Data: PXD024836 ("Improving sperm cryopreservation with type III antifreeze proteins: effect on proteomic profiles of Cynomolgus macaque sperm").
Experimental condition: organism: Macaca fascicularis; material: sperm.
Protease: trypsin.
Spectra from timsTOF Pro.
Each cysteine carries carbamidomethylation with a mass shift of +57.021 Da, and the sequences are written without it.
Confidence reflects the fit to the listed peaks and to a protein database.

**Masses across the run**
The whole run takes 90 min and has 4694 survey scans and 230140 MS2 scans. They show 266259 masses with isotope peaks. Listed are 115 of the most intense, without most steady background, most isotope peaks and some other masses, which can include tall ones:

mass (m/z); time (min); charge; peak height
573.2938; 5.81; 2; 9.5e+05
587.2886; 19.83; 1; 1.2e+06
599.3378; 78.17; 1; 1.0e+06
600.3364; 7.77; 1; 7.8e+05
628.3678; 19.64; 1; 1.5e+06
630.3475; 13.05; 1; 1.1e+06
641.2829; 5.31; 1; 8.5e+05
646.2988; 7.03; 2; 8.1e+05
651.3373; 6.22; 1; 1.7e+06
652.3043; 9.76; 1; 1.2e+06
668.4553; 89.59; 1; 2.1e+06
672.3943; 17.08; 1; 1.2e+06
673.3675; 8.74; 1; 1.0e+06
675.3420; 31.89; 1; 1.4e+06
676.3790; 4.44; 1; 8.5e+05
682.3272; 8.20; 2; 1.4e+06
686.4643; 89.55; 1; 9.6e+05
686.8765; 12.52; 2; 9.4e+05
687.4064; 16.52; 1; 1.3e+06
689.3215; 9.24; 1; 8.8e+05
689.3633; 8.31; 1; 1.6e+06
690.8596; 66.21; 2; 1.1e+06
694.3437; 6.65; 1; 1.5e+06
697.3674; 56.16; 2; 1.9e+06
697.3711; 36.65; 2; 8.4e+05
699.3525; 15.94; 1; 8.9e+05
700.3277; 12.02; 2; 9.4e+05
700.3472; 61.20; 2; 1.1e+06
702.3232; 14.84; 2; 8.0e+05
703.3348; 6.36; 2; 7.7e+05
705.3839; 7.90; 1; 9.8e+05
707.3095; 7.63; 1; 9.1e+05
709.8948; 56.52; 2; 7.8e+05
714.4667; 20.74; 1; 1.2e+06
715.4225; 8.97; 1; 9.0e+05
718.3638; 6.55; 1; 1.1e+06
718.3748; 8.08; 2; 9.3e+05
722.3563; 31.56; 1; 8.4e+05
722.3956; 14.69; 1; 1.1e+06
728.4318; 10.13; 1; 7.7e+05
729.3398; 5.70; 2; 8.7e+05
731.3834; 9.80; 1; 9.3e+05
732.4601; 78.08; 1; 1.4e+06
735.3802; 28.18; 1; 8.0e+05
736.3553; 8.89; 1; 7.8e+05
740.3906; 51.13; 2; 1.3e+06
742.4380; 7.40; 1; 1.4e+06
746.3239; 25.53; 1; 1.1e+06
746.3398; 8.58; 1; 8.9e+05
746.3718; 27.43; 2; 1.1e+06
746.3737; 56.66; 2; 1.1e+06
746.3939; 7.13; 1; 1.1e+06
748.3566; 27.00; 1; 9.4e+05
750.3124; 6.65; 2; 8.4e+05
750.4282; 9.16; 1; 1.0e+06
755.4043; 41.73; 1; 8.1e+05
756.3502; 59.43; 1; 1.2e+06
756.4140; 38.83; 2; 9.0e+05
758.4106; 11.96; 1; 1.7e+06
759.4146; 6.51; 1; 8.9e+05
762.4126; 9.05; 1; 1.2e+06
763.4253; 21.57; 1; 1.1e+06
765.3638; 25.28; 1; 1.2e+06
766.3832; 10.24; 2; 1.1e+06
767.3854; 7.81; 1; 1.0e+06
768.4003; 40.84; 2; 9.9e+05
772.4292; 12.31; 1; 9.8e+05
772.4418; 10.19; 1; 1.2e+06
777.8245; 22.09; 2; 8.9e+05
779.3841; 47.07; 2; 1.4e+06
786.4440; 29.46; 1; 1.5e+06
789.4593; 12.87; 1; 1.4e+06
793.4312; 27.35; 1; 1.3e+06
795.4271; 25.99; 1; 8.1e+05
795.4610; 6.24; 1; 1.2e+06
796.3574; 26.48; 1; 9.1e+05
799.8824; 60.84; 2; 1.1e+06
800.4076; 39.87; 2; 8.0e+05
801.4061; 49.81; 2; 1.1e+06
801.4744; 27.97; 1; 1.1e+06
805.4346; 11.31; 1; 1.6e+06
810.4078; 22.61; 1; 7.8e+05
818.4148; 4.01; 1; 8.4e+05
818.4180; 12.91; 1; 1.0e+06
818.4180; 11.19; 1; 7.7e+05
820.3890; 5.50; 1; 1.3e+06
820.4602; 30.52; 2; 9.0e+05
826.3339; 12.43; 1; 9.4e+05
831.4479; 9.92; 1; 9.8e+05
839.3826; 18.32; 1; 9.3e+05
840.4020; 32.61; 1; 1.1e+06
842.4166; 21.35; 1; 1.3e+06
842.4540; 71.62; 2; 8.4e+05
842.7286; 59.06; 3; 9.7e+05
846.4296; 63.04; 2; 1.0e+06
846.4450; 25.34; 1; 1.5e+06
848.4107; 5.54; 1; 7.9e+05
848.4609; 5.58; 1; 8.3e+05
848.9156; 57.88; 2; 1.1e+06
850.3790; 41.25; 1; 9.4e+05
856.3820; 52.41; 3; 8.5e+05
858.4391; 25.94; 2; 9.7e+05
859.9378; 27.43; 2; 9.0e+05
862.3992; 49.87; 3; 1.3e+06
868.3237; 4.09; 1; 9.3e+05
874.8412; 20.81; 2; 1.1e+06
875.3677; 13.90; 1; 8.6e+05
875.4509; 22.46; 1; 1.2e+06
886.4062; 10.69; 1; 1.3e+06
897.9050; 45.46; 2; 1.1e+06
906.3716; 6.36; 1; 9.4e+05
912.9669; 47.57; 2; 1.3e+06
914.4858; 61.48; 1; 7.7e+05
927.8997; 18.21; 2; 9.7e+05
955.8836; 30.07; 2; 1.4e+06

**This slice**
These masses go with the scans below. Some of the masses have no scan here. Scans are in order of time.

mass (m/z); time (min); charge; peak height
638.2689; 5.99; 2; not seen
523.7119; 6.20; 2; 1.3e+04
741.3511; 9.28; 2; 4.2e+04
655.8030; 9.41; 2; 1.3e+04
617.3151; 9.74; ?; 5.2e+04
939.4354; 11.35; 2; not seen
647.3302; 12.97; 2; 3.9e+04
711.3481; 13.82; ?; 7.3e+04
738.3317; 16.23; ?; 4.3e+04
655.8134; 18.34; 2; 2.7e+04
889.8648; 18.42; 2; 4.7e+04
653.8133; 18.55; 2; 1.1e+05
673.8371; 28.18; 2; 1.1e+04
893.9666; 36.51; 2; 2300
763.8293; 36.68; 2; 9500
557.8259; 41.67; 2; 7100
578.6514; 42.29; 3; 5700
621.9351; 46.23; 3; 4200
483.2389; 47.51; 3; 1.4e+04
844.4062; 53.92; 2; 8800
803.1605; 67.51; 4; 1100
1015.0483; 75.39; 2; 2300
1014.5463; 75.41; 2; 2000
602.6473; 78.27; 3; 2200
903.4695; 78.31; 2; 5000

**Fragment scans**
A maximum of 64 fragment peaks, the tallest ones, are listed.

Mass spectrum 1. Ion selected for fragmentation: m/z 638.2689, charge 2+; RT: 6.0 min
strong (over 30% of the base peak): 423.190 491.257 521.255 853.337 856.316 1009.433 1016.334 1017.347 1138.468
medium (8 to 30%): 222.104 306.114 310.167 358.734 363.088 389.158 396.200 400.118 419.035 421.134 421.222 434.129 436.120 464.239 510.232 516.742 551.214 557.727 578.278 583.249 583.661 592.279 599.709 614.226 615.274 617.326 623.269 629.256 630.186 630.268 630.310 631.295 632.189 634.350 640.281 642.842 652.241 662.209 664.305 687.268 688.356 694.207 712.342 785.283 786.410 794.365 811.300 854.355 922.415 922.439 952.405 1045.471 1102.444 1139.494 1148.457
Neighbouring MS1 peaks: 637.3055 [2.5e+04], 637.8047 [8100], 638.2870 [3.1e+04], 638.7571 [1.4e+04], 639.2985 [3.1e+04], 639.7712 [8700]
Identified fragments: 491.257 -> y4; 853.337 -> y7; 952.405 -> y8; 1009.433 -> y9; 1138.468 -> y10; 423.190 -> b4; 510.232 -> b5; 785.283 -> b7; 856.316 -> b8; 1016.334 -> b9; 306.114 -> b3-H2O; 652.241 -> b6-H2O; 629.256 -> parent-H2O²⁺; 363.088 -> SCD internal; 434.129 -> SCDA internal; 1017.347 -> b9 13C
Interpretation: HEGVSCDACLK
Estimated probability: 0.99

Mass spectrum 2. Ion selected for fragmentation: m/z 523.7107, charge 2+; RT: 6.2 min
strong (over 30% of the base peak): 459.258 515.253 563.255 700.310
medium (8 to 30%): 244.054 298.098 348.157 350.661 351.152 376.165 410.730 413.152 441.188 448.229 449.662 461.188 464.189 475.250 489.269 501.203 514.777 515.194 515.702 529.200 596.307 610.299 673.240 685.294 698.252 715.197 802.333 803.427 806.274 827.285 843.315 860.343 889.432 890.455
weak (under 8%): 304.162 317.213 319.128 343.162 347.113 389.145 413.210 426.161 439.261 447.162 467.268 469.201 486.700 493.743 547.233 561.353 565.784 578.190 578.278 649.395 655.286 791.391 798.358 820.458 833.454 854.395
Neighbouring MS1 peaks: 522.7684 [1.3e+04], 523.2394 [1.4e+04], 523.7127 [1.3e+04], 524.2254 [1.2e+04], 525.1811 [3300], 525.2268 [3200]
Identified fragments: 304.162 -> y2; 464.189 -> y3; 563.255 -> y4; 700.310 -> y5; 350.661 -> y5²⁺; 860.343 -> y6; 347.113 -> b2; 447.162 -> y3-NH3; 843.315 -> y6-NH3; 515.194 -> parent-NH3²⁺; 389.145 -> VCE internal
Interpretation: WCHVCER
Estimated probability: 0.99

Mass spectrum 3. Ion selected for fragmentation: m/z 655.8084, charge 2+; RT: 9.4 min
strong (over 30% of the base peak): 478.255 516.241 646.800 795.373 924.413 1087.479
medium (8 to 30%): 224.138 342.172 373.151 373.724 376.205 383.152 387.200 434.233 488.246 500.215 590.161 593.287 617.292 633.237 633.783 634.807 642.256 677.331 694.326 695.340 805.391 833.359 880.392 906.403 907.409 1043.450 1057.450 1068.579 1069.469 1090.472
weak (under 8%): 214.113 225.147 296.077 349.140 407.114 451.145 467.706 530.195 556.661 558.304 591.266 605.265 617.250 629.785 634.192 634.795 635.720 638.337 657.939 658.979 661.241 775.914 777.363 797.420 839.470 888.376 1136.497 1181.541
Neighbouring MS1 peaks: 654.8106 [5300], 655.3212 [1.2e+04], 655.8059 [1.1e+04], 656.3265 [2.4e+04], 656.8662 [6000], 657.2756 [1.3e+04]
Identified fragments: none
Interpretation: not identified

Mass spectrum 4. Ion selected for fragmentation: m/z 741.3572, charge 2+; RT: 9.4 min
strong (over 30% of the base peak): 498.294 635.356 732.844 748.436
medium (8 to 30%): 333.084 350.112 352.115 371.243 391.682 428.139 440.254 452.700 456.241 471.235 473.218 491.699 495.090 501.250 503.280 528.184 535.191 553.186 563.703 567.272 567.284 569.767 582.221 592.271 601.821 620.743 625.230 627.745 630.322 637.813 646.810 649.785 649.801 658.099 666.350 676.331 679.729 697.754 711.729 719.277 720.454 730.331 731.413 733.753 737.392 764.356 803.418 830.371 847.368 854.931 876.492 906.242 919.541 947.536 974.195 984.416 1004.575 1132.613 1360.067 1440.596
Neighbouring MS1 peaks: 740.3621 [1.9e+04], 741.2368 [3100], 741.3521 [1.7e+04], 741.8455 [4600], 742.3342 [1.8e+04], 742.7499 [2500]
Identified fragments: 350.112 -> y3; 535.191 -> y5; 847.368 -> y8; 984.416 -> y9; 498.294 -> b4; 635.356 -> b5; 748.436 -> b6; 876.492 -> b7; 947.536 -> b8; 1004.575 -> b9; 1132.613 -> b10; 333.084 -> y3-NH3; 731.413 -> b6-NH3; 637.813 -> b11-H2O²⁺; 371.243 -> a3; 919.541 -> a8; 732.844 -> parent-NH3²⁺
Interpretation: REIVHIQAGQCGN
Estimated probability: 0.50
Lower-ranked matches: REIVHLQAGQCGN (prob. 0.50)

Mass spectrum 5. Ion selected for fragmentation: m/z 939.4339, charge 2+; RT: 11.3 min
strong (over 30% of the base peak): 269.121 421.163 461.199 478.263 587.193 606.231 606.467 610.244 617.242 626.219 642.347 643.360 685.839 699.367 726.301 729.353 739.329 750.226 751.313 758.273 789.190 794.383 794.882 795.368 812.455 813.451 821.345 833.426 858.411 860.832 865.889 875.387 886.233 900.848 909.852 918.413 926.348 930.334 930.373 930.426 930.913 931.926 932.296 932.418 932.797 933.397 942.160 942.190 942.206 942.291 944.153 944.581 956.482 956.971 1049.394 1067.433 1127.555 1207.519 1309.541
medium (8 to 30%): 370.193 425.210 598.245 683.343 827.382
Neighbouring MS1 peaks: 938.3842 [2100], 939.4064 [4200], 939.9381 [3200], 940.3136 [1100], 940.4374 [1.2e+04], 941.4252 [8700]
Identified fragments: 642.347 -> y6; 699.367 -> y7; 812.455 -> y8; 1127.555 -> y11; 685.839 -> y13²⁺; 729.353 -> y14²⁺; 421.163 -> b3; 751.313 -> b6; 1049.394 -> b9-NH3; 610.244 -> b11-NH3²⁺; 930.426 -> parent-H2O²⁺; 930.913 -> parent-NH3²⁺; 269.121 -> PGN internal; 813.451 -> y8 13C
Interpretation: YQESDKGEELGPGNVQK
Estimated probability: 0.55
Lower-ranked matches: other (prob. 0.45)

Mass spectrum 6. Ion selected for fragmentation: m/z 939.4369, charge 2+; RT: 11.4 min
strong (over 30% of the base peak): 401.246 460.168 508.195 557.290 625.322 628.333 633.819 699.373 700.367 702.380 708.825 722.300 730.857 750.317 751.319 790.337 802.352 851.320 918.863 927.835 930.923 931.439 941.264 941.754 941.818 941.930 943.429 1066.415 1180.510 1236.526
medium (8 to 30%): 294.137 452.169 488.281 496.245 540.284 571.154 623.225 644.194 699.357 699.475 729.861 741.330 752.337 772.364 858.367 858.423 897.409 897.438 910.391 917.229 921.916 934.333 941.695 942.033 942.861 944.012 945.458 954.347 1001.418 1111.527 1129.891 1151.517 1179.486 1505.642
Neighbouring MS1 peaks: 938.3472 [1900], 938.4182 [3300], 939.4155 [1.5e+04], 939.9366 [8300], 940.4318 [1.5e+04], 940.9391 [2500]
Identified fragments: 488.281 -> y4; 699.373 -> y7; 628.333 -> y12²⁺; 508.195 -> b4; 623.225 -> b5; 751.319 -> b6; 1066.415 -> b9; 1179.486 -> b10; 1236.526 -> b11; 802.352 -> b15²⁺; 625.322 -> y6-NH3; 790.337 -> b7-H2O; 1151.517 -> a10; 930.923 -> parent-NH3²⁺; 496.245 -> PGNVQ internal
Interpretation: YQESDKGEELGPGNVQK
Estimated probability: 0.99

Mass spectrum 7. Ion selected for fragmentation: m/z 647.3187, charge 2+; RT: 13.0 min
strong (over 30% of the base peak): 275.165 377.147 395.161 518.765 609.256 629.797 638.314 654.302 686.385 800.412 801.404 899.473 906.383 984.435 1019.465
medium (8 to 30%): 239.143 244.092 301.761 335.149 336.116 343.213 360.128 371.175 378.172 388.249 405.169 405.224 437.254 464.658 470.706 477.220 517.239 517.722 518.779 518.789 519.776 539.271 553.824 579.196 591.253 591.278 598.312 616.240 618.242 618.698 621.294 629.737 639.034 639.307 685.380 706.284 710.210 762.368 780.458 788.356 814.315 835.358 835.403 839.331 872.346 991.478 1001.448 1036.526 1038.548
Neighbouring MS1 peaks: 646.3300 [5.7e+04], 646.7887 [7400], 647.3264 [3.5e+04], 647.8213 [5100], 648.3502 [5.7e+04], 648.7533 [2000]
Identified fragments: 275.165 -> y2; 388.249 -> y3; 685.380 -> y6; 800.412 -> y7; 899.473 -> y8; 1036.526 -> y9; 518.779 -> y9²⁺; 395.161 -> b3; 609.256 -> b5; 835.358 -> b7; 906.383 -> b8; 1019.465 -> b9; 377.147 -> b3-H2O; 591.253 -> b5-H2O; 1001.448 -> b9-H2O; 991.478 -> a9; 638.314 -> parent-H2O²⁺
Interpretation: EQHVDPEALQK
Estimated probability: 0.99

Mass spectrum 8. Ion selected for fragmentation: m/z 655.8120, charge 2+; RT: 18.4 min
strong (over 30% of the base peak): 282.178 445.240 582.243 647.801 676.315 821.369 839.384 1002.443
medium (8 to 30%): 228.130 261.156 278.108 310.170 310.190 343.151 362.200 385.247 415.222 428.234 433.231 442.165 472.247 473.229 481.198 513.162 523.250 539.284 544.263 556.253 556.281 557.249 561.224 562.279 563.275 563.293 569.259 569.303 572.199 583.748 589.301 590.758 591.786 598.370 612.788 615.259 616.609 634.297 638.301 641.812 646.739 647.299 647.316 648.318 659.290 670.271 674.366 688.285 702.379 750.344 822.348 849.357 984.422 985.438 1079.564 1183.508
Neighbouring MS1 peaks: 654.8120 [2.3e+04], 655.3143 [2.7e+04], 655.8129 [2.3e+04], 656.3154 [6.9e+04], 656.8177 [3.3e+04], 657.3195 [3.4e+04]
Identified fragments: none
Interpretation: no peptide assigned

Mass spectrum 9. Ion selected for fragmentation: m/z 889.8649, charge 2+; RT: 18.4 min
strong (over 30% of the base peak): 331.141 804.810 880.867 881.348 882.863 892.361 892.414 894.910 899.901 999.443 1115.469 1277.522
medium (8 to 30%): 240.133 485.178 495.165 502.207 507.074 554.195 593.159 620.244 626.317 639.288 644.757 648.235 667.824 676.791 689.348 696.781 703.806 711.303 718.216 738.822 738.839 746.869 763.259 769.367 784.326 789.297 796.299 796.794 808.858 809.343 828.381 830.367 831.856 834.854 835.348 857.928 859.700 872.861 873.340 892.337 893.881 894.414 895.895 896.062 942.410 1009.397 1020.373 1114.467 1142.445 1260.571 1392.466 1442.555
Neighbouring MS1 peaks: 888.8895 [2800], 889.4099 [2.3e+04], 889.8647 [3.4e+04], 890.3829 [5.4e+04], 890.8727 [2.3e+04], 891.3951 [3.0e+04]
Identified fragments: 626.317 -> y5; 828.381 -> y7; 942.410 -> y8; 999.443 -> y9; 1114.467 -> y10; 1277.522 -> y11; 804.810 -> y14²⁺; 331.141 -> b3; 502.207 -> b5; 796.299 -> y14-NH3²⁺; 485.178 -> b5-NH3; 648.235 -> b6-NH3; 763.259 -> b7-NH3; 1020.373 -> b10-H2O; 880.867 -> parent-H2O²⁺; 881.348 -> parent-NH3²⁺; 495.165 -> CGNY internal; 796.794 -> y14-NH3²⁺ 13C
Interpretation: GLCGNYDGNSDNDHLK
Estimated probability: 0.99

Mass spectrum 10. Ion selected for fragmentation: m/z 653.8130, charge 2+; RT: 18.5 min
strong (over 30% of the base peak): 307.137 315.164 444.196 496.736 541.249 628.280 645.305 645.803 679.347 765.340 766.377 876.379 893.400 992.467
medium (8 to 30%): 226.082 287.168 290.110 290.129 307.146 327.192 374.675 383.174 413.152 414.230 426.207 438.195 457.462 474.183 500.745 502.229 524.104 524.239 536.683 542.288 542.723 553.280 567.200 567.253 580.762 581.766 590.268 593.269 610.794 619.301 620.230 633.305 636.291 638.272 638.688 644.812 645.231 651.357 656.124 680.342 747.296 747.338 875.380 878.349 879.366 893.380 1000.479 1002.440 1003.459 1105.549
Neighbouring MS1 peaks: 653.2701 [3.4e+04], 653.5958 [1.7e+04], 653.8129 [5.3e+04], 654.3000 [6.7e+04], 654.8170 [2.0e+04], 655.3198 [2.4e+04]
Identified fragments: 307.146 -> y2; 444.196 -> y3; 541.249 -> y4; 628.280 -> y5; 765.340 -> y6; 383.174 -> y6²⁺; 893.400 -> y7; 992.467 -> y8; 496.736 -> y8²⁺; 1105.549 -> y9; 553.280 -> y9²⁺; 315.164 -> b3; 414.230 -> b4; 542.288 -> b5; 679.347 -> b6; 766.377 -> b7; 1000.479 -> b9; 500.745 -> b9²⁺; 580.762 -> b10²⁺; 290.110 -> y2-NH3; 747.338 -> y6-H2O; 875.380 -> y7-H2O; 876.379 -> y7-NH3; 438.195 -> y7-H2O²⁺; 287.168 -> a3; 651.357 -> a6; 644.812 -> parent-H2O²⁺; 645.305 -> parent-NH3²⁺; 645.803 -> parent-NH3²⁺ 13C
Interpretation: SNIVQHSPHCK
Estimated probability: 0.99

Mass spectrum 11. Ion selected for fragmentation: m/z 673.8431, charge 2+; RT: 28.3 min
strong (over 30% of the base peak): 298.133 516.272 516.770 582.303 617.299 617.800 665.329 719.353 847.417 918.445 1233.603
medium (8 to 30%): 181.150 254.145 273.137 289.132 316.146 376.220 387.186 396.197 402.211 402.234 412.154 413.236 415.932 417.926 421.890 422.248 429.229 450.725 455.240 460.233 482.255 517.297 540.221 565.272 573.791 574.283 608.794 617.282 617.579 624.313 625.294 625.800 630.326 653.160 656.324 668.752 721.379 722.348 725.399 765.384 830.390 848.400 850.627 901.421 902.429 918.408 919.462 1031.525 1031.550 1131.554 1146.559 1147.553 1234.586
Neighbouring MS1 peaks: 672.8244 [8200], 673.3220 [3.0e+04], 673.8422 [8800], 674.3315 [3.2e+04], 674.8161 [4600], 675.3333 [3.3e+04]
Identified fragments: 582.303 -> y4; 719.353 -> y5; 847.417 -> y6; 918.445 -> y7; 1031.550 -> y8; 516.272 -> y8²⁺; 1146.559 -> y9; 573.791 -> y9²⁺; 1233.603 -> y10; 617.299 -> y10²⁺; 316.146 -> b3; 429.229 -> b4; 765.384 -> b7; 289.132 -> y2-NH3; 402.211 -> y3-NH3; 565.272 -> y4-NH3; 830.390 -> y6-NH3; 901.421 -> y7-NH3; 608.794 -> y10-NH3²⁺; 298.133 -> b3-H2O; 482.255 -> b5-H2O; 665.329 -> parent-NH3²⁺; 387.186 -> SDLA internal; 902.429 -> y7-NH3 13C; 1147.553 -> y9 13C
Interpretation: ISDLAQHYLMR
Estimated probability: 0.99

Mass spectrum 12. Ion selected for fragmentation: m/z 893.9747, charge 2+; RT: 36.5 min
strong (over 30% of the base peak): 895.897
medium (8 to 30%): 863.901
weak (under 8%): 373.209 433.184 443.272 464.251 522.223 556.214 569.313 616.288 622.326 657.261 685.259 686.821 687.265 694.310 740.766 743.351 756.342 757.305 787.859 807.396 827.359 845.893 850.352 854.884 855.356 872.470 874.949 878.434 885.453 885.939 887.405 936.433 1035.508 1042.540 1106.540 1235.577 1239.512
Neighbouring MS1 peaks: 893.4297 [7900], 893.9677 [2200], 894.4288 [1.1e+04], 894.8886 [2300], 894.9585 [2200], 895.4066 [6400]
Identified fragments: 622.326 -> y11-H2O²⁺; 885.453 -> parent-NH3²⁺
Interpretation: HIFKLAQGEYIAPEK(carb)
Estimated probability: 0.30
Lower-ranked matches: other (prob. 0.70)

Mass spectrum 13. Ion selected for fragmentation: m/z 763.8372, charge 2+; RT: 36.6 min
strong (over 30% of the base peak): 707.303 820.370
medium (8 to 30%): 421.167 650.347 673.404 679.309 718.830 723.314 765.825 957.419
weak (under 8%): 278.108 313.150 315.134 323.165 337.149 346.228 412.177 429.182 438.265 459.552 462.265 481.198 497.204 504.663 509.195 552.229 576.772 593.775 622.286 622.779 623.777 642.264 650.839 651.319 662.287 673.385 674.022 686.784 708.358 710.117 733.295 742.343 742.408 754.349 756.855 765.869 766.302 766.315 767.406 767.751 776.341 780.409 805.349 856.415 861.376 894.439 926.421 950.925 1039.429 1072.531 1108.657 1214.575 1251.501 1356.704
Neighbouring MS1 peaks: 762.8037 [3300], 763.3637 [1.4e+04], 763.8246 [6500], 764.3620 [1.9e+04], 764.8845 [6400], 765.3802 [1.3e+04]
Identified fragments: 723.314 -> y6; 820.370 -> y7; 957.419 -> y8; 622.286 -> y12²⁺; 707.303 -> b8; 861.376 -> b10; 481.198 -> b6-H2O; 552.229 -> b7-H2O; 679.309 -> a8
Interpretation: GPESAGAHPGPACYR
Estimated probability: 0.90

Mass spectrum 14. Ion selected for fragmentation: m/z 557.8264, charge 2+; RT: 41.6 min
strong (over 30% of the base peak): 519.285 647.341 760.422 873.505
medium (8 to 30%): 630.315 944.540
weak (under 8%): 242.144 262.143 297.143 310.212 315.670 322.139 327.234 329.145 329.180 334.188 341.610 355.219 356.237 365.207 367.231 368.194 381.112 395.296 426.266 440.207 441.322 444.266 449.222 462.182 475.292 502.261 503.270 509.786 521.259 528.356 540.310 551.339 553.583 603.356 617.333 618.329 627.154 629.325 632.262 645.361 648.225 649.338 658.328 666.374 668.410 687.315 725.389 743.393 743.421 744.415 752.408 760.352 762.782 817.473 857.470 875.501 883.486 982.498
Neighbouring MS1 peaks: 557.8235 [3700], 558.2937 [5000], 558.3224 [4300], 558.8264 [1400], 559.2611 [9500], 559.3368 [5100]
Identified fragments: 262.143 -> y2; 519.285 -> y5; 647.341 -> y6; 760.422 -> y7; 873.505 -> y8; 944.540 -> y9; 242.144 -> b3; 502.261 -> y5-NH3; 629.325 -> y6-H2O; 630.315 -> y6-NH3; 743.393 -> y7-NH3; 666.374 -> b7-NH3; 329.180 -> LQS internal; 426.266 -> ALLQ internal
Interpretation: GLALLQSVASR
Estimated probability: 0.99

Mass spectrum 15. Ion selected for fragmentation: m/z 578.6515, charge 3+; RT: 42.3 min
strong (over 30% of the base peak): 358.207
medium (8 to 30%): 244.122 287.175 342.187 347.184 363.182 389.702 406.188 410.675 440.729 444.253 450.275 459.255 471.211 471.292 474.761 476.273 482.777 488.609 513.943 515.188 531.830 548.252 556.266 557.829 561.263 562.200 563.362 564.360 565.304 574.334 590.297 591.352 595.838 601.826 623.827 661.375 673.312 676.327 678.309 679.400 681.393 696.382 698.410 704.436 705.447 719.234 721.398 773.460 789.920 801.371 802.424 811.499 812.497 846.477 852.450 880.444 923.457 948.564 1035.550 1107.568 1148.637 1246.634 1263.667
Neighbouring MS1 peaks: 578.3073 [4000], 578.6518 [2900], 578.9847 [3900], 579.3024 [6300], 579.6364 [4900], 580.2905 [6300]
Identified fragments: 358.207 -> y3; 471.292 -> y4; 698.410 -> y6; 811.499 -> y7; 948.564 -> y8; 595.838 -> y10²⁺; 681.393 -> y11²⁺; 673.312 -> b6; 923.457 -> b8; 1263.667 -> b11; 802.424 -> y14-NH3²⁺; 1246.634 -> b11-NH3; 623.827 -> b11-NH3²⁺; 812.497 -> y7 13C
Interpretation: LDSGK(carb)ELHINLIPNK
Estimated probability: 0.75
Lower-ranked matches: (carb)-LDSGKELHINLIPNK (prob. 0.10)

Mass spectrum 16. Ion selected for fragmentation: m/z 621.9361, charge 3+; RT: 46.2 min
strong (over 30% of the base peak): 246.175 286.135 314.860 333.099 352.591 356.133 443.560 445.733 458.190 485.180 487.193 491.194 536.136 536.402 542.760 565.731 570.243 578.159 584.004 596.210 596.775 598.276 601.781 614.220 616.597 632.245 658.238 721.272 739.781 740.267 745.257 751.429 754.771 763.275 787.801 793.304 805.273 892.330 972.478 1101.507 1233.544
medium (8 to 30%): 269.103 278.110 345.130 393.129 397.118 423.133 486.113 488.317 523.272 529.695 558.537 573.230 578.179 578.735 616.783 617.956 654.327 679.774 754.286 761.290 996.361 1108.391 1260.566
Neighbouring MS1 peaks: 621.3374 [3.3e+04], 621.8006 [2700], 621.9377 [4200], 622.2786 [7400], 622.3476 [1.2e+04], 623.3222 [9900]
Identified fragments: 488.317 -> y4; 972.478 -> y8; 1101.507 -> y9; 616.783 -> y10²⁺; 269.103 -> b2; 356.133 -> b3; 485.180 -> b4; 632.245 -> b5; 763.275 -> b6; 892.330 -> b7; 542.760 -> y9-NH3²⁺
Interpretation: HMSEFMECN(-nh3)LNELVK
Estimated probability: 0.35
Lower-ranked matches: HMSEFMECNLN(-nh3)ELVK (prob. 0.35); other (prob. 0.30)

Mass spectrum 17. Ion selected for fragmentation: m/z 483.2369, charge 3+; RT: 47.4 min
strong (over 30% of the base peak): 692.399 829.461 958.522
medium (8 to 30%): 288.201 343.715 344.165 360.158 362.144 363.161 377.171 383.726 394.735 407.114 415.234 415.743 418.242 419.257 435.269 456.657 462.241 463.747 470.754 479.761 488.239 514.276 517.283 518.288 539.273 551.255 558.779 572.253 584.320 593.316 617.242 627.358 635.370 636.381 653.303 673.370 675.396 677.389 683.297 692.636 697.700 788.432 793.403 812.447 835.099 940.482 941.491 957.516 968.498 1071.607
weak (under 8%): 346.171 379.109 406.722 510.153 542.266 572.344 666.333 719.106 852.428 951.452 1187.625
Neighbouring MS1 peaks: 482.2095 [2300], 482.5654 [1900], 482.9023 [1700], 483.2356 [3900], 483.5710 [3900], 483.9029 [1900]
Identified fragments: 288.201 -> y2; 435.269 -> y3; 829.461 -> y6; 415.234 -> y6²⁺; 958.522 -> y7; 479.761 -> y7²⁺; 1071.607 -> y8; 593.316 -> y9²⁺; 418.242 -> y3-NH3; 812.447 -> y6-NH3; 406.722 -> y6-NH3²⁺; 940.482 -> y7-H2O; 941.491 -> y7-NH3; 470.754 -> y7-H2O²⁺; 584.320 -> y9-H2O²⁺; 683.297 -> b6-CH4SO; 542.266 -> EKHF internal
Interpretation: NM(ox)NLEEKHFLR picked at isotope +1
Estimated probability: 0.50
Lower-ranked matches: N(deam)M(ox)NLEEKHFLR (prob. 0.45)

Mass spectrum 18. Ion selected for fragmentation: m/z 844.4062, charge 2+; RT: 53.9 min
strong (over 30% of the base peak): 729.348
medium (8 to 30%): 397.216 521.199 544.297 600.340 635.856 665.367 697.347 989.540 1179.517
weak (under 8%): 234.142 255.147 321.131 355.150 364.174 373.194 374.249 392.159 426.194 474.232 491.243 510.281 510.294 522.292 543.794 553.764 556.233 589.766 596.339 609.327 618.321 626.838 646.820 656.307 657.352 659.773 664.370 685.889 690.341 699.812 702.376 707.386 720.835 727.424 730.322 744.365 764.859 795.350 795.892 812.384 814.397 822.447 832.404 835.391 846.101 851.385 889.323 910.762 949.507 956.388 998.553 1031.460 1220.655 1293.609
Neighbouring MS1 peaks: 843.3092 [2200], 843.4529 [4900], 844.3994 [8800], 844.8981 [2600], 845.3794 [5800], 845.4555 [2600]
Identified fragments: 234.142 -> y2; 397.216 -> y3; 510.294 -> y4; 657.352 -> y5; 795.892 -> y14²⁺; 522.292 -> b5; 609.327 -> b6; 1031.460 -> b10; 474.232 -> y8-NH3²⁺
Interpretation: PPVLDSDGSYFLYSK
Estimated probability: 0.80
Lower-ranked matches: other (prob. 0.20)

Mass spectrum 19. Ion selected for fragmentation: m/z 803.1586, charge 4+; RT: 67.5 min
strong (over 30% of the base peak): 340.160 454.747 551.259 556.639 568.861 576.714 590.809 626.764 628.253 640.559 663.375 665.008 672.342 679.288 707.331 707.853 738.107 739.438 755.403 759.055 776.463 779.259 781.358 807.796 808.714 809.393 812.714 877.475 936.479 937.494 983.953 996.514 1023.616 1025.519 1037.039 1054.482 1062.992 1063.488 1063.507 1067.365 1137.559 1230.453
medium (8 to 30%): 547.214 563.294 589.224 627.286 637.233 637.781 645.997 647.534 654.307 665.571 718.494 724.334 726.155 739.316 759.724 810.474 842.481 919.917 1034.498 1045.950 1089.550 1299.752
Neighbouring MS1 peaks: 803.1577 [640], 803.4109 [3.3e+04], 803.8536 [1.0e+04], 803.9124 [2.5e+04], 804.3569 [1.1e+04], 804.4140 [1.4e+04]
Identified fragments: 739.438 -> y6; 810.474 -> y7; 996.514 -> y17²⁺; 1137.559 -> y20²⁺; 663.375 -> b6; 776.463 -> b7; 936.479 -> b8
Interpretation: VLAHELLCPQGGPSCEYYLVLAQTHILK
Estimated probability: 0.45
Lower-ranked matches: VLAHELLCPQGGPSCEYYLVLAQTHLLK (prob. 0.10); other (prob. 0.45)

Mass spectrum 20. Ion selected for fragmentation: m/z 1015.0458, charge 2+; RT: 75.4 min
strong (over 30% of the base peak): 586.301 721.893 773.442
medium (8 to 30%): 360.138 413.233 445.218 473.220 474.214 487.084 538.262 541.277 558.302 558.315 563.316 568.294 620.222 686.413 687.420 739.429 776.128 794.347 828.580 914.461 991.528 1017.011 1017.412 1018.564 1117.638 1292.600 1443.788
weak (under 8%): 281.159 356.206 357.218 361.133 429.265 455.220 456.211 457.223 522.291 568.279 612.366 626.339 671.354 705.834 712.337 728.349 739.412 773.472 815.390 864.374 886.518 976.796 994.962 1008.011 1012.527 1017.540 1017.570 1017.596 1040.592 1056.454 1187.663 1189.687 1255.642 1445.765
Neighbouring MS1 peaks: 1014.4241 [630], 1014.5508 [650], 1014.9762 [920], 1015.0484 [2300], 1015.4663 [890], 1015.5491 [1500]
Identified fragments: 686.413 -> y6; 773.442 -> y7; 886.518 -> y8; 1017.570 -> y9; 1187.663 -> y11; 721.893 -> y14²⁺; 360.138 -> b3; 473.220 -> b4; 586.301 -> b5; 1255.642 -> b12; 568.294 -> b5-H2O; 687.420 -> y6 13C
Interpretation: ETELLPSAAVMISPSLITR picked at isotope +1
Estimated probability: 0.90

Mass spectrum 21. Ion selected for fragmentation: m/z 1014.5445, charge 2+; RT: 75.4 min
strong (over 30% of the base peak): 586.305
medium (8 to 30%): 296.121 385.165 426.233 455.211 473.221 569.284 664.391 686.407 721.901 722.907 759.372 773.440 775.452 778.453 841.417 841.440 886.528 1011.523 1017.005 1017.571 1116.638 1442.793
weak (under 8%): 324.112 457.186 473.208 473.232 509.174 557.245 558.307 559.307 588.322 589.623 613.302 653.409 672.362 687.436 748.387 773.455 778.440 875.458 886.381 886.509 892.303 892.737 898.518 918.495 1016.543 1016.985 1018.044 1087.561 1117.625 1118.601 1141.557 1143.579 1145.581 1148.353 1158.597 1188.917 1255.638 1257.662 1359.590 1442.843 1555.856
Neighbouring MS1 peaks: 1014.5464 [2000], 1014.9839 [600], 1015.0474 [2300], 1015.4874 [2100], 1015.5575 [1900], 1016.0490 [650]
Identified fragments: 686.407 -> y6; 773.455 -> y7; 886.528 -> y8; 1017.571 -> y9; 1116.638 -> y10; 1442.793 -> y14; 721.901 -> y14²⁺; 1555.856 -> y15; 778.453 -> y15²⁺; 473.221 -> b4; 586.305 -> b5; 841.440 -> b8; 1011.523 -> b10; 1255.638 -> b12; 455.211 -> b4-H2O; 558.307 -> a5; 426.233 -> PSAAV internal
Interpretation: ETELLPSAAVMISPSLITR
Estimated probability: 0.90

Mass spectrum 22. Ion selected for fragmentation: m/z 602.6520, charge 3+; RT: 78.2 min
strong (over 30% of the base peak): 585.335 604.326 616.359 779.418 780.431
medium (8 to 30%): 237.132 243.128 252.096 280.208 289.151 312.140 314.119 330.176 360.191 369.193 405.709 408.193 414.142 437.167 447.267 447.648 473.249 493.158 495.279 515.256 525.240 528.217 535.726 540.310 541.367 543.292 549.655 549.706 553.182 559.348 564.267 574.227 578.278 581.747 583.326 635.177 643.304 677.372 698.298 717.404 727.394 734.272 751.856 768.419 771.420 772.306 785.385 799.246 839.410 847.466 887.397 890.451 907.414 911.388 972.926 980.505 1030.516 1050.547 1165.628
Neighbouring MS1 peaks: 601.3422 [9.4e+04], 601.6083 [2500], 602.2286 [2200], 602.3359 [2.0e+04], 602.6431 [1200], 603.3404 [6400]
Identified fragments: 559.348 -> y5; 616.359 -> y6; 779.418 -> y7; 1050.547 -> y10; 515.256 -> b5; 643.304 -> b6; 890.451 -> y8-H2O; 252.096 -> b3-NH3
Interpretation: GNPVFQLAAEYGLLGEK
Estimated probability: 0.90

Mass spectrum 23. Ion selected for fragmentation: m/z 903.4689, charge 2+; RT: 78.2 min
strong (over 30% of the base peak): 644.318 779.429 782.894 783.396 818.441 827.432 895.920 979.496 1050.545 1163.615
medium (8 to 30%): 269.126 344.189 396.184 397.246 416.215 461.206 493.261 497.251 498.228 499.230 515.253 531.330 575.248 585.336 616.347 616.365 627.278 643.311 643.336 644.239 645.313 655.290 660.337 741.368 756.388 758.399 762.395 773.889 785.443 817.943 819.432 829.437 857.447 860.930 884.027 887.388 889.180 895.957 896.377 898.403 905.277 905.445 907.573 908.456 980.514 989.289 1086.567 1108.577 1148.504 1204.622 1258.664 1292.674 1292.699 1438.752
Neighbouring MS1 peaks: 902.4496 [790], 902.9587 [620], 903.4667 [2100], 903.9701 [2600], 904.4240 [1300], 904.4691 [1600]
The same neutral mass as scan 22, in a different charge state and at about the same time. Shared peaks include scan 22's b5, b6, y6, y7 and y10.
Identified fragments: 616.365 -> y6; 779.429 -> y7; 908.456 -> y8; 979.496 -> y9; 1050.545 -> y10; 1163.615 -> y11; 1438.752 -> y13; 817.943 -> y15²⁺; 269.126 -> b3; 515.253 -> b5; 643.311 -> b6; 756.388 -> b7; 827.432 -> b8; 762.395 -> y7-NH3; 497.251 -> b5-H2O; 498.228 -> b5-NH3; 585.336 -> PVFQL internal
Interpretation: GNPVFQLAAEYGLLGEK
Estimated probability: 0.99

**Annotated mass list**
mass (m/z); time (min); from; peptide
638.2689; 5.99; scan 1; HEGVSCDACLK
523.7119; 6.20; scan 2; WCHVCER
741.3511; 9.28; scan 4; REIVHIQAGQCGN (I or L uncertain)
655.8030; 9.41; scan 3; unassigned
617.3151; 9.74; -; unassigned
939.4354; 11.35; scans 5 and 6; YQESDKGEELGPGNVQK
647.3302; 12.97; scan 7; EQHVDPEALQK
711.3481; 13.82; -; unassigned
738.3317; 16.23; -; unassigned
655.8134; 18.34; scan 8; unassigned
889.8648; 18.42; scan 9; GLCGNYDGNSDNDHLK
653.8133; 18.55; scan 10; SNIVQHSPHCK
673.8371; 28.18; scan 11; ISDLAQHYLMR
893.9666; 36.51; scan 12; HIFKLAQGEYIAPEK(carb) (only a guess)
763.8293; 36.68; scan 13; GPESAGAHPGPACYR
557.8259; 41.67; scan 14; GLALLQSVASR
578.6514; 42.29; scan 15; LDSGK(carb)ELHINLIPNK (site uncertain)
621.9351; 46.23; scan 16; HMSEFMECN(-nh3)LNELVK (only a guess)
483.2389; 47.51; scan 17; NM(ox)NLEEKHFLR picked at isotope +1 (uncertain)
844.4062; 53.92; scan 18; PPVLDSDGSYFLYSK (uncertain)
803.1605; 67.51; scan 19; VLAHELLCPQGGPSCEYYLVLAQTHILK (only a guess)
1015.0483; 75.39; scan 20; ETELLPSAAVMISPSLITR picked at isotope +1
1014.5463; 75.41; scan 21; ETELLPSAAVMISPSLITR
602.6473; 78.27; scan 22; GNPVFQLAAEYGLLGEK
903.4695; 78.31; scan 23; GNPVFQLAAEYGLLGEK